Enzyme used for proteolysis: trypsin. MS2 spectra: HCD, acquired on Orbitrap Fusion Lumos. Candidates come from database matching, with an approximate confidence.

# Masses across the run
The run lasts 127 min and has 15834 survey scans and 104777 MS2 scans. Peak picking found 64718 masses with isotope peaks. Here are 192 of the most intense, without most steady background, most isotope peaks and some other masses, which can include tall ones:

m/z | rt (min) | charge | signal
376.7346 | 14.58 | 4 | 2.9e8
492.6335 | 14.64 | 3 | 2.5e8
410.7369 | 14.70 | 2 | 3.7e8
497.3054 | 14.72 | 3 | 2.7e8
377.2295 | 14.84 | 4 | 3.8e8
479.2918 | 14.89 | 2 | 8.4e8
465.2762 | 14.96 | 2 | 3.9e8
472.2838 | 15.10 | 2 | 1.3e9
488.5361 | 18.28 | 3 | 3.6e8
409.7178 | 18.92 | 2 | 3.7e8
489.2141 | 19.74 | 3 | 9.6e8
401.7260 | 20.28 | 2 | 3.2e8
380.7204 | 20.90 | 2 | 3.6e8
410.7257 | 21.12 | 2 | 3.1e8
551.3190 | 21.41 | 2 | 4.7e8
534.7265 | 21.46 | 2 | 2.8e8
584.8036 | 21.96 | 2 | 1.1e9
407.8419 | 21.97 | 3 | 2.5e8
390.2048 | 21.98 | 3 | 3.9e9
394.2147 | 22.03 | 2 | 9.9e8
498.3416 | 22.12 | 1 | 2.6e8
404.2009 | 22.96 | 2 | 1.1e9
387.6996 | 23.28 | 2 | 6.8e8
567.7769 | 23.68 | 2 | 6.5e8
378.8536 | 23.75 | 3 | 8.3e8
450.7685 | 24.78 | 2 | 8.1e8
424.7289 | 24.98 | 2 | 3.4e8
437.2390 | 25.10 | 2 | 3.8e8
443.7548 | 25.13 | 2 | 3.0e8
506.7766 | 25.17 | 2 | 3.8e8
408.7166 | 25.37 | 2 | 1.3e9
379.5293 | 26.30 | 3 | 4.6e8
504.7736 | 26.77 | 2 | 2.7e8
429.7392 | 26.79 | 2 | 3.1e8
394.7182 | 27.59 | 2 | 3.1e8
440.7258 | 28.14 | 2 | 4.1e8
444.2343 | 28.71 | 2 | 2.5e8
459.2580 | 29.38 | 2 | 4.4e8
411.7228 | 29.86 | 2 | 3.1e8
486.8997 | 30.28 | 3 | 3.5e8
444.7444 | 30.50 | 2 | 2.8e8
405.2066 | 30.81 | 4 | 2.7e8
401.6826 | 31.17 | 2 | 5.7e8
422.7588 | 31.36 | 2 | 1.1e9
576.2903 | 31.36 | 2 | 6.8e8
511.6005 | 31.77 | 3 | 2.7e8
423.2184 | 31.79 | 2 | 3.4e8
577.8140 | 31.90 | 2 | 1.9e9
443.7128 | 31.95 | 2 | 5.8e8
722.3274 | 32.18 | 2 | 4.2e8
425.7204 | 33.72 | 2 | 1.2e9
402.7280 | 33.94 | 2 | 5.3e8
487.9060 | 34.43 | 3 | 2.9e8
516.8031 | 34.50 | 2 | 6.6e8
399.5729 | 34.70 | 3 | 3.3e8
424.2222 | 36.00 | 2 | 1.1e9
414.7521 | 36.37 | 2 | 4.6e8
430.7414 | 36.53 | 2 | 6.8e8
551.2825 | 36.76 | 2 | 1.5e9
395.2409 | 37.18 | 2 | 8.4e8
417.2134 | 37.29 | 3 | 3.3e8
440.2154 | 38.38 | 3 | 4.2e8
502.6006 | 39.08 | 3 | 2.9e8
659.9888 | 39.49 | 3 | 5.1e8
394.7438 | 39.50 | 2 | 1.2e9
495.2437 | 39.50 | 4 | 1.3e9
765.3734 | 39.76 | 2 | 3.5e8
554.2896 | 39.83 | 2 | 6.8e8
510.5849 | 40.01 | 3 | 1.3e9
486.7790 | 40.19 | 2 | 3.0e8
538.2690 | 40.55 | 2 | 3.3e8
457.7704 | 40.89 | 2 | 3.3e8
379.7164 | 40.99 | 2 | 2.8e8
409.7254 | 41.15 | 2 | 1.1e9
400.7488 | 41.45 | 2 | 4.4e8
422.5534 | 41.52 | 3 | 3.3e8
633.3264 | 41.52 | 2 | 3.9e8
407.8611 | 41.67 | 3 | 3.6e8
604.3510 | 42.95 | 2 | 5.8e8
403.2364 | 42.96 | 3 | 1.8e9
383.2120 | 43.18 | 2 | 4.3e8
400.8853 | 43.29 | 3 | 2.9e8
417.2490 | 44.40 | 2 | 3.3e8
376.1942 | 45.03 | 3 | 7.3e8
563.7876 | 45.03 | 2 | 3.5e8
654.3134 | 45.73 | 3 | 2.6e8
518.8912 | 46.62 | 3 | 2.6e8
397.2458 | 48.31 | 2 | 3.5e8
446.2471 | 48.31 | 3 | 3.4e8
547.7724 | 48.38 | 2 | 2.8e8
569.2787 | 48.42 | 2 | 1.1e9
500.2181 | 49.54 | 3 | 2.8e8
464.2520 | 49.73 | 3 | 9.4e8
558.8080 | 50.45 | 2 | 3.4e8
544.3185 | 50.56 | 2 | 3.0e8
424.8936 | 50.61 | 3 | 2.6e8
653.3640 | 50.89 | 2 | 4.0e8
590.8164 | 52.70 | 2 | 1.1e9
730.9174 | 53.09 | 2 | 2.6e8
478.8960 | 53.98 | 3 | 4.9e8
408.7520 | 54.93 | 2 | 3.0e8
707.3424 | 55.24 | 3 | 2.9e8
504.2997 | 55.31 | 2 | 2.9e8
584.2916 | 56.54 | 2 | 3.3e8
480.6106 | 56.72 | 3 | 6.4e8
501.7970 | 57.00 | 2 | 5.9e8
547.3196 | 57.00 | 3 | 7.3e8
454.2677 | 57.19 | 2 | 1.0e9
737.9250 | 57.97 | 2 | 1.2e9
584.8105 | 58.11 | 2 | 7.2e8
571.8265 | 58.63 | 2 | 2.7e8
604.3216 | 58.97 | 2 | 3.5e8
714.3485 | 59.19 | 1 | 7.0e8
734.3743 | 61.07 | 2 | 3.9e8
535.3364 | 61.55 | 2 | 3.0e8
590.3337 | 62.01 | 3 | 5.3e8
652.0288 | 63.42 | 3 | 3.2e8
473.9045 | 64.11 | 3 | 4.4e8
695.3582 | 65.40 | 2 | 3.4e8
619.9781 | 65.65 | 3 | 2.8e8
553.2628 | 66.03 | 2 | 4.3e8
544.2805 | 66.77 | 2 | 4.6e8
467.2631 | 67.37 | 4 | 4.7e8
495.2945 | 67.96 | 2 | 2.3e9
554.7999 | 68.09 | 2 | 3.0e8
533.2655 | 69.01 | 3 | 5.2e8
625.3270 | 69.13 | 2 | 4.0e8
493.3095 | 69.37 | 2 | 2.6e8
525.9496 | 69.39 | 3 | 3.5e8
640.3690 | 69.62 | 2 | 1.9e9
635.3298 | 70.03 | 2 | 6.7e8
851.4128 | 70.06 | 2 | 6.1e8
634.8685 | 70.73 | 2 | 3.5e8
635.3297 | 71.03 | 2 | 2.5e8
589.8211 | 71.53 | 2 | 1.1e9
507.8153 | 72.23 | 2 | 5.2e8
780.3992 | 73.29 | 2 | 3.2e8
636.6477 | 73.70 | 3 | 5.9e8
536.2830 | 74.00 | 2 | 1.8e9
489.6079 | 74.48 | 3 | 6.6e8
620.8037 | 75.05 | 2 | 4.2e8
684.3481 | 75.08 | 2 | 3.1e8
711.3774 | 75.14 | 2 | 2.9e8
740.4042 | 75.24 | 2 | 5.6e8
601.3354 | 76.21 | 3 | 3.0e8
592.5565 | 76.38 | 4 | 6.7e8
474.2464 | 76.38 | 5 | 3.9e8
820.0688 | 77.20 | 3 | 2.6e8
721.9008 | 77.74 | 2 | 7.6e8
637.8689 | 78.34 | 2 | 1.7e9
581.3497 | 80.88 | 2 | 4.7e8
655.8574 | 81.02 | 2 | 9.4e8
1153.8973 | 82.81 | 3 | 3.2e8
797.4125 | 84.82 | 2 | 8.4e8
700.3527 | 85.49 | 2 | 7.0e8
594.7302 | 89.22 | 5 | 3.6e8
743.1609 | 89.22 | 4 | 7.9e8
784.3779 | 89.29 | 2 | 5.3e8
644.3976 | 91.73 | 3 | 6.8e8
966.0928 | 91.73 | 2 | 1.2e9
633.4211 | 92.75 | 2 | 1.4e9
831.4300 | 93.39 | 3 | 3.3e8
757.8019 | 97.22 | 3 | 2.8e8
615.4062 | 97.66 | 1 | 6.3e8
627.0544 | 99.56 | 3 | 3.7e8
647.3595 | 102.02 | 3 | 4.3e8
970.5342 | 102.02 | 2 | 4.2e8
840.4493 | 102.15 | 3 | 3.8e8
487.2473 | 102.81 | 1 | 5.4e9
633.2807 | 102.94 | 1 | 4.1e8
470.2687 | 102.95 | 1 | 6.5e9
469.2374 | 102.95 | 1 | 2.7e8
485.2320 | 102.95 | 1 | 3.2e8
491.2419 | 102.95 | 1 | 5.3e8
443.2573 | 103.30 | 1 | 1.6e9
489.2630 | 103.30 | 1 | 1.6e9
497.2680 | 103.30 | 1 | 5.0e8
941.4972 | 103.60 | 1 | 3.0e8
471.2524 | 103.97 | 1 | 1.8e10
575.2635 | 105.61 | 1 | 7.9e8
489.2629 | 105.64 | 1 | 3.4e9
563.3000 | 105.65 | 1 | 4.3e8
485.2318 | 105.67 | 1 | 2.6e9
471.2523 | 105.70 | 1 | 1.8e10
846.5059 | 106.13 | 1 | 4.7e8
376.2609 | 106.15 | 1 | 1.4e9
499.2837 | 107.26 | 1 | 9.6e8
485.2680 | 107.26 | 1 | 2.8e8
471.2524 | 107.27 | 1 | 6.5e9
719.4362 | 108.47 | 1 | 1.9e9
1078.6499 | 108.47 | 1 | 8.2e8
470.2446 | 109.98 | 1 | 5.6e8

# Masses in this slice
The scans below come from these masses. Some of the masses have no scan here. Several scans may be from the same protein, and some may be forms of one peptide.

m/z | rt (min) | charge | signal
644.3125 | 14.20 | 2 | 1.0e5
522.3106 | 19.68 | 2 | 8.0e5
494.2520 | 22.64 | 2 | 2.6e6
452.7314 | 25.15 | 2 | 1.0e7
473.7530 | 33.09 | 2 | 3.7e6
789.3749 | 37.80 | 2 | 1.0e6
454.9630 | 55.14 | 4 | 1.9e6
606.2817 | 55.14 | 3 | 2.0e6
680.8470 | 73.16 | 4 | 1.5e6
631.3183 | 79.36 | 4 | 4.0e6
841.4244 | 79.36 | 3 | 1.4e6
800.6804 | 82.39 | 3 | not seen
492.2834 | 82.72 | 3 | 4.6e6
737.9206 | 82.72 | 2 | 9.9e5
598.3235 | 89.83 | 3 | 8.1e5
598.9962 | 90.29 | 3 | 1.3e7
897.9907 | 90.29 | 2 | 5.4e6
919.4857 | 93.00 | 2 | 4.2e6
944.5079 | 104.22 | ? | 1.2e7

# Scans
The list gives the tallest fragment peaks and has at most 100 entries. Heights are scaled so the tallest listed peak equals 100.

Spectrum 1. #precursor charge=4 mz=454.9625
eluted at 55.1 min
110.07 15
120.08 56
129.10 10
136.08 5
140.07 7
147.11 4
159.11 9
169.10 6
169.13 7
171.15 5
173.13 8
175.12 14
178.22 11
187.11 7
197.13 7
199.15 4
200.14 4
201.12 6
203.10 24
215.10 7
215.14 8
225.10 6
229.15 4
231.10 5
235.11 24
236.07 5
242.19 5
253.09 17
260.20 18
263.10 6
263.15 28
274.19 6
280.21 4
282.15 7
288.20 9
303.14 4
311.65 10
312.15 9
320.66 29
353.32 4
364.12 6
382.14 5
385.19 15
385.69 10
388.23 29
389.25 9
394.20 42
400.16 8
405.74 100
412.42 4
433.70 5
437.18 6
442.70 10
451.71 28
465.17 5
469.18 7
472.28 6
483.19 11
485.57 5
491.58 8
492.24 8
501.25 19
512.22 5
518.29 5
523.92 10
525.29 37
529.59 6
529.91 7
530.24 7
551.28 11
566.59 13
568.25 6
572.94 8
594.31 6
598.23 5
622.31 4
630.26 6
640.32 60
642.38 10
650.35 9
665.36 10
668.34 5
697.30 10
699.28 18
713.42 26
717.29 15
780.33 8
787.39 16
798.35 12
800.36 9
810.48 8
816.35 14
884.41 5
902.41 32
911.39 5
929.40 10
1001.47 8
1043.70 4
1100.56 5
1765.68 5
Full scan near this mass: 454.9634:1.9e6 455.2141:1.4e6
Leading candidate: TEDHFSVVDFN(deam)HNVR (very strong, 99%)
Peaks accounted for:
| m/z | ion |
|---|---|
| 640.32 | y5+ |
| 120.08 | imm(F) |
| 394.20 | y6++ |
| 525.29 | y4+ |
| 902.41 | y7+ |
| 320.66 | y5++ |
| 388.23 | y3+ |
| 451.71 | y7++ |
| 263.15 | y4++ |
| 235.11 | int FS |
| 203.10 | a2+ |
| 501.25 | y8++ |
| 699.28 | b6-H2O+ |
| 253.09 | int DH |
| 787.39 | y6+ |
| 110.07 | imm(H) |
| 717.29 | b6+ |
| 816.35 | b7+ |
| 175.12 | y1+ |
| 798.35 | b7-H2O+ |
| 483.19 | b4+ |
| 442.70 | y7-H2O++ |
| 385.69 | y6-NH3++ |
| 159.11 | int SV-CO |
| 312.15 | y5-NH3++ |
| 400.16 | int DHF |
| 492.24 | y8-H2O++ |
| 1001.47 | y8+ |
| 215.10 | int VD |
| 187.11 | int SV |
| 274.19 | y2+ |
| 630.26 | b5+ |
| 169.10 | int SV-H2O |
| 263.10 | int DF |
| 529.59 | y13+++ |
| 225.10 | int DH-CO |
| 1100.56 | y9+ |
| 231.10 | b2+ |
| 465.17 | b4-H2O+ |
| 382.14 | int EDH |
| 884.41 | y7-H2O+ |
| 171.15 | int VV-CO |
| 199.15 | int VV |

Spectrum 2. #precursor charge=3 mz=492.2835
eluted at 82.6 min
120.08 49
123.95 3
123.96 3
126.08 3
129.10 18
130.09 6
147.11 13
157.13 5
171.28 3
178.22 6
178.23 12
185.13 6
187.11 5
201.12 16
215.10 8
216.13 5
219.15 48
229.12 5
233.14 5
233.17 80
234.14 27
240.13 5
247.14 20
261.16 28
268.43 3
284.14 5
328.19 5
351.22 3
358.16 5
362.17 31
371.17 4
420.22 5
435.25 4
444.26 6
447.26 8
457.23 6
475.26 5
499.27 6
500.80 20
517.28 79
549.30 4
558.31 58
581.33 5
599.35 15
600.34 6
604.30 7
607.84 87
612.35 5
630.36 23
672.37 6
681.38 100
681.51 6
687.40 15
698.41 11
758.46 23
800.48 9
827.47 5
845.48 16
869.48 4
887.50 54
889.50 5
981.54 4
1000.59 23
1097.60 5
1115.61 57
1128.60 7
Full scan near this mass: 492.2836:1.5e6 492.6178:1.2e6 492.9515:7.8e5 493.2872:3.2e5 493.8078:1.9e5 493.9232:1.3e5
Leading candidate: IFVDIEKLPWSK (very strong, 99%)
Peaks accounted for:
| m/z | ion |
|---|---|
| 681.38 | y11++ |
| 607.84 | y10++ |
| 233.17 | a2+ |
| 517.28 | y4+ |
| 558.31 | y9++ |
| 1115.61 | y9+ |
| 887.50 | y7+ |
| 120.08 | imm(F) |
| 219.15 | int FV-CO |
| 362.17 | int FVD |
| 261.16 | b2+ |
| 234.14 | y2+ |
| 630.36 | y5+ |
| 1000.59 | y8+ |
| 758.46 | y6+ |
| 247.14 | int FV |
| 500.80 | y8++ |
| 129.10 | y1-H2O+ |
| 845.48 | b7+ |
| 201.12 | int DI-CO |
| 147.11 | y1+ |
| 215.10 | int VD |
| 447.26 | a4+ |
| 499.27 | y4-H2O+ |
| 130.09 | y1-NH3+ |
| 672.37 | y11-H2O++ |
| 457.23 | int VDIE |
| 444.26 | y7++ |
| 229.12 | int DI |
| 216.13 | y2-H2O+ |
| 284.14 | int PW |
| 1097.60 | y9-H2O+ |
| 475.26 | b4+ |
| 187.11 | int VD-CO |
| 612.35 | y5-H2O+ |
| 420.22 | y3+ |
| 827.47 | b7-H2O+ |
| 358.16 | int DIE |
| 328.19 | int VDI |
| 371.17 | int PWS |
| 869.48 | y7-H2O+ |
| 549.30 | y9-H2O++ |
| 435.25 | y7-H2O++ |

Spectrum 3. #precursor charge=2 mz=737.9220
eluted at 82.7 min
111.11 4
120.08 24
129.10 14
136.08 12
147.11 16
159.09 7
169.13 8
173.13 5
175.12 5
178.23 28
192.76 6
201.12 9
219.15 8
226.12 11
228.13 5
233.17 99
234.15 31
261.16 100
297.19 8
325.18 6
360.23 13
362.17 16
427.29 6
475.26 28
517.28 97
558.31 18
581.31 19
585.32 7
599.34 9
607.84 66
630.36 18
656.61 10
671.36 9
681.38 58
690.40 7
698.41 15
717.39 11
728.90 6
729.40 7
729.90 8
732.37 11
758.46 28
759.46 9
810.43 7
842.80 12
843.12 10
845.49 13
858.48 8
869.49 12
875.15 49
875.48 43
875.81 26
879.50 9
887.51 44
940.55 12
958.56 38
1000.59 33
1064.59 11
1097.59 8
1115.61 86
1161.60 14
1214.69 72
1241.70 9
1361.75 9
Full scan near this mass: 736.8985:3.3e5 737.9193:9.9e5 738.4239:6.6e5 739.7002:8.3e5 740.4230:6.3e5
The same neutral mass as scan 2, at another charge and at about the same time. The peaks in common include that scan's y5+, y6+, y7+, y8+, y9+, y9++, y10++ and y11++.
Leading candidate: IFVDIEKLPWSK (very strong, 99%)
Peaks accounted for:
| m/z | ion |
|---|---|
| 261.16 | b2+ |
| 233.17 | a2+ |
| 517.28 | y4+ |
| 1115.61 | y9+ |
| 1214.69 | y10+ |
| 607.84 | y10++ |
| 681.38 | y11++ |
| 887.51 | y7+ |
| 958.56 | b8+ |
| 1000.59 | y8+ |
| 234.15 | y2+ |
| 475.26 | b4+ |
| 758.46 | y6+ |
| 120.08 | imm(F) |
| 630.36 | y5+ |
| 558.31 | y9++ |
| 147.11 | y1+ |
| 362.17 | int FVD |
| 129.10 | y1-H2O+ |
| 360.23 | b3+ |
| 845.49 | b7+ |
| 869.49 | y7-H2O+ |
| 940.55 | b8-H2O+ |
| 717.39 | b6+ |
| 1241.70 | b10+ |
| 599.34 | y10-NH3++ |
| 1361.75 | y11+ |
| 1097.59 | y9-H2O+ |
| 729.90 | parent-NH3++ M+1 |
| 159.09 | imm(W) |
| 729.40 | parent-NH3++ |

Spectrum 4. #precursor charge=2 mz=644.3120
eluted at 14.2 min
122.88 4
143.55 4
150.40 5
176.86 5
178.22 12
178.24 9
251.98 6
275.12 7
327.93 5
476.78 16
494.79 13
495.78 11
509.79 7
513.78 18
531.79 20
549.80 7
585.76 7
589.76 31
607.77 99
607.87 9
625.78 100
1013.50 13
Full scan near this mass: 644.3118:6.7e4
Leading candidate: HHPENMGGRPR (weak, 60%)
Peaks accounted for:
| m/z | ion |
|---|---|
| 1013.50 | y9+ |
| 275.12 | b2+ |

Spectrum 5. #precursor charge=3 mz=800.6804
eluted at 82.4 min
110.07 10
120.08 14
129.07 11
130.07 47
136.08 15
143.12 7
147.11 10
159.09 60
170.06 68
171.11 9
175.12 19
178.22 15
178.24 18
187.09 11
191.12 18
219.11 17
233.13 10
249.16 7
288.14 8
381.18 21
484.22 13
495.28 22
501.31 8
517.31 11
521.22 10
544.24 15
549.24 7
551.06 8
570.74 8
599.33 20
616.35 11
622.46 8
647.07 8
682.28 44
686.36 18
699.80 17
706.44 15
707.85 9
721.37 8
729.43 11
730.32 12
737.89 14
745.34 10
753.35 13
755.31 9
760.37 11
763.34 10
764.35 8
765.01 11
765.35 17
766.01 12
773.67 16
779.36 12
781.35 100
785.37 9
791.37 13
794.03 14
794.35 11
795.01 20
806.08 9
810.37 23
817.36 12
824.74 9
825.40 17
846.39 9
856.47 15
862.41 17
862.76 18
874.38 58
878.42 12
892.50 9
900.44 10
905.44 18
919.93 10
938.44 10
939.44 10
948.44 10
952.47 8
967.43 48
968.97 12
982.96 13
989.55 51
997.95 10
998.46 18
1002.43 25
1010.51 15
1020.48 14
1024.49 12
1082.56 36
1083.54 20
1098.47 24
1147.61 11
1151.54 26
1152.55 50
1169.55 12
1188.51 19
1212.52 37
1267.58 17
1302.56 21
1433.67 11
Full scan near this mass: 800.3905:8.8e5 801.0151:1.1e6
Leading candidate: HGTDDGVVWMNWQGSWYSM(ox)K (very strong, 99%)
Peaks accounted for:
| m/z | ion |
|---|---|
| 781.35 | b8+ |
| 159.09 | imm(W) |
| 874.38 | y7+ |
| 967.43 | b9+ |
| 682.28 | b7+ |
| 1212.52 | b11+ |
| 1002.43 | y8+ |
| 1098.47 | b10+ |
| 381.18 | y3+ |
| 1302.56 | y10+ |
| 795.01 | parent-NH3+++ |
| 1188.51 | y9+ |
| 699.80 | b12++ |
| 544.24 | y4+ |
| 136.08 | imm(Y) |
| 484.22 | b9++ |
| 753.35 | a8+ |
| 817.36 | y6+ |
| 730.32 | y5+ |
| 939.44 | a9+ |
| 110.07 | imm(H) |
| 147.11 | y1+ |
| 763.34 | b8-H2O+ |
| 938.44 | y8-CH4SO+ |
| 755.31 | b13-NH3++ |

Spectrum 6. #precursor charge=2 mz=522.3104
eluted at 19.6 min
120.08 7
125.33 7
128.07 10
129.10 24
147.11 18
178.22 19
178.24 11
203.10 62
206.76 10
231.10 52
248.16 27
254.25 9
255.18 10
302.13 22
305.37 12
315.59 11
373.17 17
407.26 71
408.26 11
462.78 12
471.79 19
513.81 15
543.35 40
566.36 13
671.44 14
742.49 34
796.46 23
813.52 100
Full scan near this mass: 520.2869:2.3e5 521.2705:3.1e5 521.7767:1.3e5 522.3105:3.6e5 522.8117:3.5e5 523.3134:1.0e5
Leading candidate: TEAAKPVVTK (very strong, 99%)
Peaks accounted for:
| m/z | ion |
|---|---|
| 813.52 | y8+ |
| 407.26 | y8++ |
| 203.10 | a2+ |
| 231.10 | b2+ |
| 543.35 | y5+ |
| 742.49 | y7+ |
| 248.16 | y2+ |
| 129.10 | y1-H2O+ |
| 796.46 | b8+ |
| 302.13 | b3+ |
| 471.79 | y9++ |
| 147.11 | y1+ |
| 373.17 | b4+ |
| 513.81 | parent-NH3++ |
| 671.44 | y6+ |
| 462.78 | y9-H2O++ |

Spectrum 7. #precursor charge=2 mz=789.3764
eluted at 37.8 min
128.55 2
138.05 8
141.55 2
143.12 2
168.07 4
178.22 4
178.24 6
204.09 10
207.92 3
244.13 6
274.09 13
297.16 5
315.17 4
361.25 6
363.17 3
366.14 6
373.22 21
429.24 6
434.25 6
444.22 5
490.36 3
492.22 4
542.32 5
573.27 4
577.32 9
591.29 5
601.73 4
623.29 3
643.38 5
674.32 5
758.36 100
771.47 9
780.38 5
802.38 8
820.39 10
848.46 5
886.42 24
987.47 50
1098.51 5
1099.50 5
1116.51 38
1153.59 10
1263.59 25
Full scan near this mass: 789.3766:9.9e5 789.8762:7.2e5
Leading candidate: VGSAFETQPC(cam)QPTR (very strong, 99%)
Peaks accounted for:
| m/z | ion |
|---|---|
| 758.36 | y6+ |
| 987.47 | y8+ |
| 1116.51 | y9+ |
| 1263.59 | y10+ |
| 886.42 | y7+ |
| 373.22 | y3+ |
| 820.39 | b8+ |
| 802.38 | b8-H2O+ |
| 244.13 | b3+ |
| 297.16 | b4-H2O+ |
| 591.29 | b6+ |
| 444.22 | b5-H2O+ |
| 1099.50 | y9-NH3+ |
| 1098.51 | y9-H2O+ |
| 674.32 | b7-H2O+ |
| 780.38 | parent-H2O++ |
| 315.17 | b4+ |
| 573.27 | b6-H2O+ |
| 623.29 | y10-H2O++ |
| 363.17 | int GSAF |

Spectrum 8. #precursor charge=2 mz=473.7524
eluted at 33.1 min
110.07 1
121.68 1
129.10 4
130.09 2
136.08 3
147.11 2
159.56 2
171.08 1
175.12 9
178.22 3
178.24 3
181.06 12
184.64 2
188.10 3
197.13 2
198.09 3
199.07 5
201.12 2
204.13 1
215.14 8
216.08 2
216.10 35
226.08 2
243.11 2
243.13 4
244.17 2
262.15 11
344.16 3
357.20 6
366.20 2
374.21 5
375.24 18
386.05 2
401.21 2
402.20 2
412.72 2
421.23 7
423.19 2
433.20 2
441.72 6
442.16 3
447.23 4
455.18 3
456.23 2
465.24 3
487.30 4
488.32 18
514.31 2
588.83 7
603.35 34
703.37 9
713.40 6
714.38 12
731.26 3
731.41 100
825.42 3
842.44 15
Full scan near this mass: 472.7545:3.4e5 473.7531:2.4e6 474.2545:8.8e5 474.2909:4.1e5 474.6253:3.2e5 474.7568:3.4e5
Leading candidate: SQQDILSR (very strong, 99%)
Peaks accounted for:
| m/z | ion |
|---|---|
| 731.41 | y6+ |
| 216.10 | b2+ |
| 603.35 | y5+ |
| 375.24 | y3+ |
| 488.32 | y4+ |
| 842.44 | y7-NH3+ |
| 714.38 | y6-NH3+ |
| 262.15 | y2+ |
| 175.12 | y1+ |
| 421.23 | y7-H2O++ |
| 713.40 | y6-H2O+ |
| 357.20 | y6-H2O++ |
| 199.07 | b2-NH3+ |
| 442.16 | b4-NH3+ |
| 198.09 | b2-H2O+ |
| 344.16 | b3+ |
| 188.10 | a2+ |
| 465.24 | parent-NH3++ |
| 201.12 | int LS |

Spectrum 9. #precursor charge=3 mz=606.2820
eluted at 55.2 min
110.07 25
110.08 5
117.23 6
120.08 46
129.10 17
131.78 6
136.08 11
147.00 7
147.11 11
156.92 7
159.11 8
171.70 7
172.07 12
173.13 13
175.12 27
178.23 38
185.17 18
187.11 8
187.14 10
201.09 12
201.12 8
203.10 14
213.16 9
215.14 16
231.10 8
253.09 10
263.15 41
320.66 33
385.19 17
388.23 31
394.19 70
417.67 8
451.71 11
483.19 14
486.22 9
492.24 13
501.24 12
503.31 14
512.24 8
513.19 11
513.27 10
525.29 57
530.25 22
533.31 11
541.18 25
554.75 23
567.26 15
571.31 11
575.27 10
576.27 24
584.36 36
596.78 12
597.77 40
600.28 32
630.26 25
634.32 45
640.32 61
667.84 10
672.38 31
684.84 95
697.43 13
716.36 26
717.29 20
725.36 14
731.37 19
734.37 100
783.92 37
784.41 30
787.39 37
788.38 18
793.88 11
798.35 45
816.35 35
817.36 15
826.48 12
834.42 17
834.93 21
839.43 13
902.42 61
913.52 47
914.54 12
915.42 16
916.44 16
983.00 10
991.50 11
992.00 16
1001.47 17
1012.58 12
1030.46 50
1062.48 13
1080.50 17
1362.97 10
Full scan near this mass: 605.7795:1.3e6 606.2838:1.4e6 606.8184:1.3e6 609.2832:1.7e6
The same neutral mass as scan 1, in a different charge state and at about the same time. Shared peaks include scan 1's y5+, y5++, y6+, y6++, y7+, y7++, y8+ and y8++.
Leading candidate: TEDHFSVVDFN(deam)HNVR (very strong, 99%)
Peaks accounted for:
| m/z | ion |
|---|---|
| 394.19 | y6++ |
| 902.42 | y7+ |
| 640.32 | y5+ |
| 525.29 | y4+ |
| 1030.46 | b9+ |
| 120.08 | imm(F) |
| 798.35 | b7-H2O+ |
| 263.15 | y4++ |
| 787.39 | y6+ |
| 816.35 | b7+ |
| 320.66 | y5++ |
| 600.28 | parent-H2O+++ |
| 388.23 | y3+ |
| 175.12 | y1+ |
| 110.07 | imm(H) |
| 630.26 | b5+ |
| 717.29 | b6+ |
| 1001.47 | y8+ |
| 915.42 | b8+ |
| 203.10 | a2+ |
| 483.19 | b4+ |
| 492.24 | y8-H2O++ |
| 501.24 | y8++ |
| 451.71 | y7++ |
| 793.88 | y13++ |
| 253.09 | int DH |
| 667.84 | y11++ |
| 231.10 | b2+ |
| 159.11 | int SV-CO |
| 187.11 | int SV |

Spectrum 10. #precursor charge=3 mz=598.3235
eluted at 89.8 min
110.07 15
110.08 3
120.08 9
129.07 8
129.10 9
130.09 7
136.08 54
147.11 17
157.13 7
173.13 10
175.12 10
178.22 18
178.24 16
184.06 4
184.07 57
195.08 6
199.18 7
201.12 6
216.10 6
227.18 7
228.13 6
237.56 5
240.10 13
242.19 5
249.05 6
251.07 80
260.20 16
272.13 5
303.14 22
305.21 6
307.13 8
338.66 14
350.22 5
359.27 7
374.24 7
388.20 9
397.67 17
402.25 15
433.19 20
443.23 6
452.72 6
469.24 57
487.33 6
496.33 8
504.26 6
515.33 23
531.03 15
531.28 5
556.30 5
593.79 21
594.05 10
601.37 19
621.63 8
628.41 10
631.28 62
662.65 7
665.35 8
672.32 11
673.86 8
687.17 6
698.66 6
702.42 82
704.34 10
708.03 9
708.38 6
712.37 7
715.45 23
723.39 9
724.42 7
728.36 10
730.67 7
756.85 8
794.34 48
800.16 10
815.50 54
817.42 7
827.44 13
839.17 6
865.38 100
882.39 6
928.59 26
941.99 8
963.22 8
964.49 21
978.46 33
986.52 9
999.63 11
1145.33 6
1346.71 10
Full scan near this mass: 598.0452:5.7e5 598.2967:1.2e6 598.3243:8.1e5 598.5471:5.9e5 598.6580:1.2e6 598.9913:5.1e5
Leading candidate: M(ox)VETT(-h2o)AYALLTNLNLK (very weak, 30%); alternatively M(ox)VET(-h2o)TAYALLTNLNLK (very weak, 30%); alternatively M(ox)VE(-h2o)TTAYALLTNLNLK (very weak, 25%)
The fragments leave the site open.
Peaks accounted for, taking the likeliest candidate:
| m/z | ion |
|---|---|
| 865.38 | b8+ |
| 702.42 | y6+ |
| 631.28 | b6+ |
| 136.08 | imm(Y) |
| 815.50 | y7+ |
| 794.34 | b7+ |
| 978.46 | b9+ |
| 928.59 | y8+ |
| 601.37 | y5+ |
| 147.11 | y1+ |
| 260.20 | y2+ |
| 999.63 | y9+ |
| 129.10 | y1-H2O+ |
| 374.24 | y3+ |
| 130.09 | y1-NH3+ |
| 443.23 | int TNLN |
| 487.33 | y4+ |
| 242.19 | y2-H2O+ |

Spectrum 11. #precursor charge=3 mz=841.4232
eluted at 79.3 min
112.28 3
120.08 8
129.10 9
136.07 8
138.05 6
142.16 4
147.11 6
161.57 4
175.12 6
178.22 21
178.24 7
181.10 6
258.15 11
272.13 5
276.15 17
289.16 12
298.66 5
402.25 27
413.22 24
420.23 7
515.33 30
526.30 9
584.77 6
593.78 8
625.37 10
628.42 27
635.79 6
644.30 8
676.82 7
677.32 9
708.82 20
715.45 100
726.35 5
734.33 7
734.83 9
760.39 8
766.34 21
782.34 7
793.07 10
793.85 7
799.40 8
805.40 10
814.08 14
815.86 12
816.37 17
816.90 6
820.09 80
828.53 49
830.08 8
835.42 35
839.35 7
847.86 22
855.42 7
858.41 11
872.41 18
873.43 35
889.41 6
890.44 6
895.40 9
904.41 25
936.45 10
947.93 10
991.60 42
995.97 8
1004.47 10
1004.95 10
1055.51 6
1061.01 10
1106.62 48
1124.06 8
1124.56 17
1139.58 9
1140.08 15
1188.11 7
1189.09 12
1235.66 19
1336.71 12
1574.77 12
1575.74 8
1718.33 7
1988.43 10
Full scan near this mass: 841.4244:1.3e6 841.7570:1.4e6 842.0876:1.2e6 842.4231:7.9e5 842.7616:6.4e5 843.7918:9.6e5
Leading candidate: TKPESERMPC(cam)AEDYLSLILNR (very strong, 99%)
Peaks accounted for:
| m/z | ion |
|---|---|
| 715.45 | y6+ |
| 828.53 | y7+ |
| 1106.62 | y9+ |
| 991.60 | y8+ |
| 835.42 | parent-H2O+++ |
| 515.33 | y4+ |
| 402.25 | y3+ |
| 628.42 | y5+ |
| 904.41 | b15++ |
| 847.86 | b14++ |
| 766.34 | b13++ |
| 708.82 | b12++ |
| 1235.66 | y10+ |
| 289.16 | y2+ |
| 1061.01 | b18++ |
| 947.93 | b16++ |
| 1004.47 | b17++ |
| 895.40 | b15-H2O++ |
| 136.07 | imm(Y) |
| 995.97 | b17-NH3++ |
| 644.30 | b11++ |
| 839.35 | b14-NH3++ |
| 175.12 | y1+ |
| 635.79 | b11-NH3++ |
| 272.13 | y2-NH3+ |

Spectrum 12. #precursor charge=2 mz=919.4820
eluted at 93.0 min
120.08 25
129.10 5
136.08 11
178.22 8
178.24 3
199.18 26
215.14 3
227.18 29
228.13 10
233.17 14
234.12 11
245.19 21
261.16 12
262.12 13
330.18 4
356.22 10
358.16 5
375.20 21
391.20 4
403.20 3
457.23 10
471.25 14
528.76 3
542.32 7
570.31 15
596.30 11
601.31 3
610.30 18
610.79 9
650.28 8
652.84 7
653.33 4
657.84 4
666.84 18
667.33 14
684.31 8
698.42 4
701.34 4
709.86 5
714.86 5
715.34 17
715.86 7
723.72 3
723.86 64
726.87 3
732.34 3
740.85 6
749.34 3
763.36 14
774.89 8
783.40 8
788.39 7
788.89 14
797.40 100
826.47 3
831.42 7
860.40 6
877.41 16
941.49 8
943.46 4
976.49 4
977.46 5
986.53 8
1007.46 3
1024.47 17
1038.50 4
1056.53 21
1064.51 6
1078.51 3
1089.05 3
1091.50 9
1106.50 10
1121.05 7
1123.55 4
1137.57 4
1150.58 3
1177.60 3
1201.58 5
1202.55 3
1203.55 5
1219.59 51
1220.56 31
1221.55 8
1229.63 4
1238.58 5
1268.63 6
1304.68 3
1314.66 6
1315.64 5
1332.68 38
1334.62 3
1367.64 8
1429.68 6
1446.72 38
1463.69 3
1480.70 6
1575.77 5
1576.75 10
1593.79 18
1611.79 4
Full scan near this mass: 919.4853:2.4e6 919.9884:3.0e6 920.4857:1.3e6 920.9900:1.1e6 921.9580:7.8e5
Leading candidate: ILEDVKQDDYLNFIL (very strong, 99%)
Peaks accounted for:
| m/z | ion |
|---|---|
| 797.40 | b13++ |
| 723.86 | b12++ |
| 1219.59 | b10+ |
| 1446.72 | b12+ |
| 1332.68 | b11+ |
| 227.18 | b2+ |
| 199.18 | a2+ |
| 120.08 | imm(F) |
| 1056.53 | b9+ |
| 375.20 | int LNF |
| 245.19 | y2+ |
| 610.30 | b10++ |
| 666.84 | b11++ |
| 1593.79 | b13+ |
| 715.34 | b12-NH3++ |
| 570.31 | b5+ |
| 233.17 | int FI-CO |
| 471.25 | b4+ |
| 788.89 | b13-NH3++ |
| 262.12 | int NF |
| 261.16 | int FI |
| 136.08 | imm(Y) |
| 234.12 | int NF-CO |
| 356.22 | b3+ |
| 228.13 | int LN |
| 457.23 | int LEDV |
| 1576.75 | b13-NH3+ |
| 941.49 | b8+ |
| 788.39 | b13-H2O++ |
| 542.32 | a5+ |
| 1429.68 | b12-NH3+ |
| 1314.66 | b11-H2O+ |
| 714.86 | b12-H2O++ |
| 1201.58 | b10-H2O+ |
| 1575.77 | b13-H2O+ |
| 1315.64 | b11-NH3+ |
| 358.16 | int LED |
| 1123.55 | y9-NH3+ |
| 657.84 | b11-H2O++ |
| 1038.50 | b9-H2O+ |
| 698.42 | b6+ |
| 391.20 | int YLN |
| 1611.79 | y13+ |
| 1304.68 | a11+ |
| 528.76 | b9++ |
| 826.47 | b7+ |
| 1202.55 | b10-NH3+ |

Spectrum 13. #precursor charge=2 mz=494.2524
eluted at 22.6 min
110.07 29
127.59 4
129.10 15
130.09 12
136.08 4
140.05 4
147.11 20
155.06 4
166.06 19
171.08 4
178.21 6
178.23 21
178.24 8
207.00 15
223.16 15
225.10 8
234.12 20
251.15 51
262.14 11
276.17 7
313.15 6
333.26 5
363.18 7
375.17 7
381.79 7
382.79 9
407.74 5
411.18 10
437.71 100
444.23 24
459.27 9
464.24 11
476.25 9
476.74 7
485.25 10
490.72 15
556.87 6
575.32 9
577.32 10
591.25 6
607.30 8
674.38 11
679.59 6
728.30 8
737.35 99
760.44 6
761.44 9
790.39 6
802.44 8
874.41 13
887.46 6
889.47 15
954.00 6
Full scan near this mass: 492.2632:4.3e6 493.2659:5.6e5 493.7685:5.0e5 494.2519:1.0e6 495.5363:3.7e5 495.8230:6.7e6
Leading candidate: LHC(cam)LTTDK (very strong, 99%)
Peaks accounted for:
| m/z | ion |
|---|---|
| 437.71 | y7++ |
| 737.35 | y6+ |
| 251.15 | b2+ |
| 110.07 | imm(H) |
| 147.11 | y1+ |
| 129.10 | y1-H2O+ |
| 223.16 | a2+ |
| 874.41 | y7+ |
| 130.09 | y1-NH3+ |
| 464.24 | y4+ |
| 262.14 | y2+ |
| 411.18 | b3+ |
| 485.25 | parent-H2O++ |
| 577.32 | y5+ |
| 607.30 | b5-H2O+ |
| 363.18 | y3+ |
| 375.17 | int C(cam)LT |

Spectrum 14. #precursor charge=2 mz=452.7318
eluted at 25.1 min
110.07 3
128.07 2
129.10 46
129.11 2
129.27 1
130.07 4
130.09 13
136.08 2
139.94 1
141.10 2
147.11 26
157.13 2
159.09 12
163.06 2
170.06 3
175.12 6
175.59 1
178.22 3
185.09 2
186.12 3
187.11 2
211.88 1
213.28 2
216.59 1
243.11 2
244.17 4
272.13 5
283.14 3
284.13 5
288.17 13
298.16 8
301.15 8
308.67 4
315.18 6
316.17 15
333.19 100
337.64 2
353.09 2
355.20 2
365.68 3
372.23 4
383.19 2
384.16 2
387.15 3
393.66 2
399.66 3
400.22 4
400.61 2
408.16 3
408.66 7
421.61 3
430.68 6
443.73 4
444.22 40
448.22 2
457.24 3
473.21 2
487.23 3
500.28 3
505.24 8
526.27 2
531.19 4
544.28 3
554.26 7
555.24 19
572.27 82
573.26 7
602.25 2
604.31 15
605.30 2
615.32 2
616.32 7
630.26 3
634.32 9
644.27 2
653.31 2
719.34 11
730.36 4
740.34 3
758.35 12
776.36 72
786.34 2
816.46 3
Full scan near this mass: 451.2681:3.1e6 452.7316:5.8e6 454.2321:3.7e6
Leading candidate: KGDVGDWK (very strong, 99%)
Peaks accounted for:
| m/z | ion |
|---|---|
| 333.19 | y2+ |
| 572.27 | b6+ |
| 776.36 | y7+ |
| 129.10 | y1-H2O+ |
| 444.22 | parent-NH3++ |
| 147.11 | y1+ |
| 555.24 | b6-NH3+ |
| 316.17 | y2-NH3+ |
| 604.31 | y5+ |
| 130.09 | y1-NH3+ |
| 758.35 | b7+ |
| 159.09 | imm(W) |
| 719.34 | y6+ |
| 301.15 | b3+ |
| 505.24 | y4+ |
| 554.26 | b6-H2O+ |
| 315.18 | y2-H2O+ |
| 284.13 | b3-NH3+ |
| 272.13 | int GDV |
| 730.36 | a7+ |
| 443.73 | parent-H2O++ |
| 400.22 | b4+ |
| 372.23 | a4+ |
| 740.34 | b7-H2O+ |
| 186.12 | b2+ |
| 283.14 | b3-H2O+ |
| 487.23 | y4-H2O+ |
| 387.15 | int DVGD |
| 457.24 | b5+ |
| 383.19 | b4-NH3+ |
| 448.22 | y3+ |

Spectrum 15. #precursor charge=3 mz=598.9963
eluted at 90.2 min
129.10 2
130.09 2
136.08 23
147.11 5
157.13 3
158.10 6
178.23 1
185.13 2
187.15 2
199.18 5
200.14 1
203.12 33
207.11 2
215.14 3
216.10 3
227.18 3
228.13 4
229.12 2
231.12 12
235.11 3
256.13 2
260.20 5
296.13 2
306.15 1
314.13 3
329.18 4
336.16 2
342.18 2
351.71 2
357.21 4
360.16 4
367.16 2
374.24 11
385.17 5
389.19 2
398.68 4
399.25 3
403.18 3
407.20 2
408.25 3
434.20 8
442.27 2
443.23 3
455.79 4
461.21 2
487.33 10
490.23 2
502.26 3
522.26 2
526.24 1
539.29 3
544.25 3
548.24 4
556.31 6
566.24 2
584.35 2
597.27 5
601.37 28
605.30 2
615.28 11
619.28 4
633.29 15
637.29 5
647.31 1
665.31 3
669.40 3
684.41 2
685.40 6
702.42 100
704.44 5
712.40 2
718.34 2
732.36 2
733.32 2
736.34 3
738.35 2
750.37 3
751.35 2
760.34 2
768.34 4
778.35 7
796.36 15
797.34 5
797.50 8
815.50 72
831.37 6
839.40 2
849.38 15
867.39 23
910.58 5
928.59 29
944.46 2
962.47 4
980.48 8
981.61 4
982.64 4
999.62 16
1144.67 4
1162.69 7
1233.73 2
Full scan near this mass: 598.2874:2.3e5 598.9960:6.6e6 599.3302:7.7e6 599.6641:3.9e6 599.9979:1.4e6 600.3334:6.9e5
Leading candidate: MVETTAYALLTNLNLK (very strong, 99%)
Peaks accounted for:
| m/z | ion |
|---|---|
| 702.42 | y6+ |
| 815.50 | y7+ |
| 203.12 | a2+ |
| 928.59 | y8+ |
| 601.37 | y5+ |
| 136.08 | imm(Y) |
| 867.39 | b8+ |
| 999.62 | y9+ |
| 796.36 | b7+ |
| 633.29 | b6+ |
| 849.38 | b8-H2O+ |
| 231.12 | b2+ |
| 615.28 | b6-H2O+ |
| 374.24 | y3+ |
| 487.33 | y4+ |
| 980.48 | b9+ |
| 1162.69 | y10+ |
| 778.35 | b7-H2O+ |
| 685.40 | y6-NH3+ |
| 910.58 | y8-H2O+ |
| 199.18 | int LL-CO |
| 147.11 | y1+ |
| 260.20 | y2+ |
| 455.79 | y8-H2O++ |
| 962.47 | b9-H2O+ |
| 329.18 | int LTN |
| 981.61 | y9-H2O+ |
| 1144.67 | y10-H2O+ |
| 228.13 | int NL |
| 357.21 | y3-NH3+ |
| 360.16 | b3+ |
| 235.11 | int AY |
| 399.25 | y7-H2O++ |
| 443.23 | int TNLN |
| 544.25 | b5-H2O+ |
| 408.25 | y7++ |
| 227.18 | int LL |
| 215.14 | int LT |
| 157.13 | int AL-CO |
| 403.18 | int ETTA |
| 216.10 | int TN |
| 684.41 | y6-H2O+ |
| 584.35 | y5-NH3+ |
| 229.12 | int VE |
| 461.21 | b4+ |
| 207.11 | int AY-CO |
| 187.15 | int LT-CO |
| 342.18 | int NLN |
| 336.16 | int TAY |
| 129.10 | y1-H2O+ |
| 407.20 | int TAYA |
| 351.71 | y6++ |
| 185.13 | int AL |
| 1233.73 | y11+ |
| 130.09 | y1-NH3+ |
| 442.27 | int LLTN |
| 839.40 | a8+ |
| 306.15 | int AYA |
| 200.14 | int NL-CO |

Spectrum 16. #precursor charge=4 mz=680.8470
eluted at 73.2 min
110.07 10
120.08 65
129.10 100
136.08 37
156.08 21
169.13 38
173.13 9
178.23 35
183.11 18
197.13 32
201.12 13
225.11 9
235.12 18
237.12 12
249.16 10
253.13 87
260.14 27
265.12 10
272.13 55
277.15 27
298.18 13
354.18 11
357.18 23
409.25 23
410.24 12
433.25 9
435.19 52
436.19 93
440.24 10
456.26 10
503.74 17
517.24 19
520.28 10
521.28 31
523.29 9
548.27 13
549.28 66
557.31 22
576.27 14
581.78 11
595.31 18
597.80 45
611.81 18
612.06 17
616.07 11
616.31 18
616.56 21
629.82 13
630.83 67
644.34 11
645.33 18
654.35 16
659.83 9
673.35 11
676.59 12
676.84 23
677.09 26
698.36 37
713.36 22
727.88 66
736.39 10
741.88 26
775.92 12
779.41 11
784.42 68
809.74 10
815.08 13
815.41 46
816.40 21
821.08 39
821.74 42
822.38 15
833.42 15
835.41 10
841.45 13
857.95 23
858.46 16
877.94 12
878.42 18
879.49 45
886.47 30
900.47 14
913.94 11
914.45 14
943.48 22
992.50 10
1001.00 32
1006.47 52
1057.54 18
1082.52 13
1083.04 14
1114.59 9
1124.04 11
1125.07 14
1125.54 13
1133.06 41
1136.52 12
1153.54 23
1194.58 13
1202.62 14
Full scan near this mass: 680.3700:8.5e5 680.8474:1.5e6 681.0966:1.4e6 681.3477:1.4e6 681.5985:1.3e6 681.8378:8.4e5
Leading candidate: KMPVTYDNGFLFIHTDKPVYTPH (very strong, 99%)
Peaks accounted for:
| m/z | ion |
|---|---|
| 253.13 | y2+ |
| 784.42 | y13++ |
| 727.88 | y12++ |
| 120.08 | imm(F) |
| 1006.47 | b9+ |
| 597.80 | y10++ |
| 1133.06 | y19++ |
| 821.08 | y21+++ |
| 169.13 | int PV-CO |
| 136.08 | imm(Y) |
| 1001.00 | y17++ |
| 197.13 | int PV |
| 886.47 | y15++ |
| 260.14 | b2+ |
| 677.09 | parent-NH3++++ M+2 |
| 857.95 | y14++ |
| 1153.54 | b10+ |
| 676.84 | parent-NH3++++ M+1 |
| 357.18 | y6++ |
| 713.36 | y6+ |
| 557.31 | b5+ |
| 943.48 | y16++ |
| 156.08 | y1+ |
| 517.24 | y4+ |
| 616.31 | y5+ |
| 183.11 | int VT-H2O |
| 645.33 | y11-H2O++ |
| 1057.54 | y9+ |
| 235.12 | y2-H2O+ |
| 503.74 | b9++ |
| 654.35 | y11++ |
| 841.45 | y7+ |
| 1125.54 | a10+ |
| 1194.58 | y10+ |
| 298.18 | int PVT |
| 1082.52 | y18++ |
| 201.12 | int VT |
| 1136.52 | b10-NH3+ |
| 877.94 | y15-NH3++ |
| 676.59 | parent-NH3++++ |
| 775.92 | y13-NH3++ |
| 1124.04 | y19-H2O++ |
| 354.18 | y3+ |
| 110.07 | imm(H) |
| 835.41 | b7+ |
| 992.50 | y17-NH3++ |
| 456.26 | b4+ |
| 523.29 | y13+++ |
| 173.13 | int VT-CO |

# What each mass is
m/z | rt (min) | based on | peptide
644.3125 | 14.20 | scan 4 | HHPENMGGRPR (uncertain)
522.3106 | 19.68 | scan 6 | TEAAKPVVTK
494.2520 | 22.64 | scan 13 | LHC(cam)LTTDK
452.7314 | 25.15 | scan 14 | KGDVGDWK
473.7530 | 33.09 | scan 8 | SQQDILSR
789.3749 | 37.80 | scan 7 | VGSAFETQPC(cam)QPTR
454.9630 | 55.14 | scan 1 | TEDHFSVVDFN(deam)HNVR
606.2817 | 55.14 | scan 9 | TEDHFSVVDFN(deam)HNVR
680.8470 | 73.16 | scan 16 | KMPVTYDNGFLFIHTDKPVYTPH
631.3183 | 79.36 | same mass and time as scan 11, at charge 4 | TKPESERMPC(cam)AEDYLSLILNR
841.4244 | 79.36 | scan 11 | TKPESERMPC(cam)AEDYLSLILNR
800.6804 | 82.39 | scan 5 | HGTDDGVVWMNWQGSWYSM(ox)K
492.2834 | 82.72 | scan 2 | IFVDIEKLPWSK
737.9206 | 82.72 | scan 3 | IFVDIEKLPWSK
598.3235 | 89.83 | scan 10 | M(ox)VETT(-h2o)AYALLTNLNLK (site uncertain)
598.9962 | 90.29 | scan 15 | MVETTAYALLTNLNLK
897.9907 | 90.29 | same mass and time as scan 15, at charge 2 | MVETTAYALLTNLNLK
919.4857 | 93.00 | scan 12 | ILEDVKQDDYLNFIL
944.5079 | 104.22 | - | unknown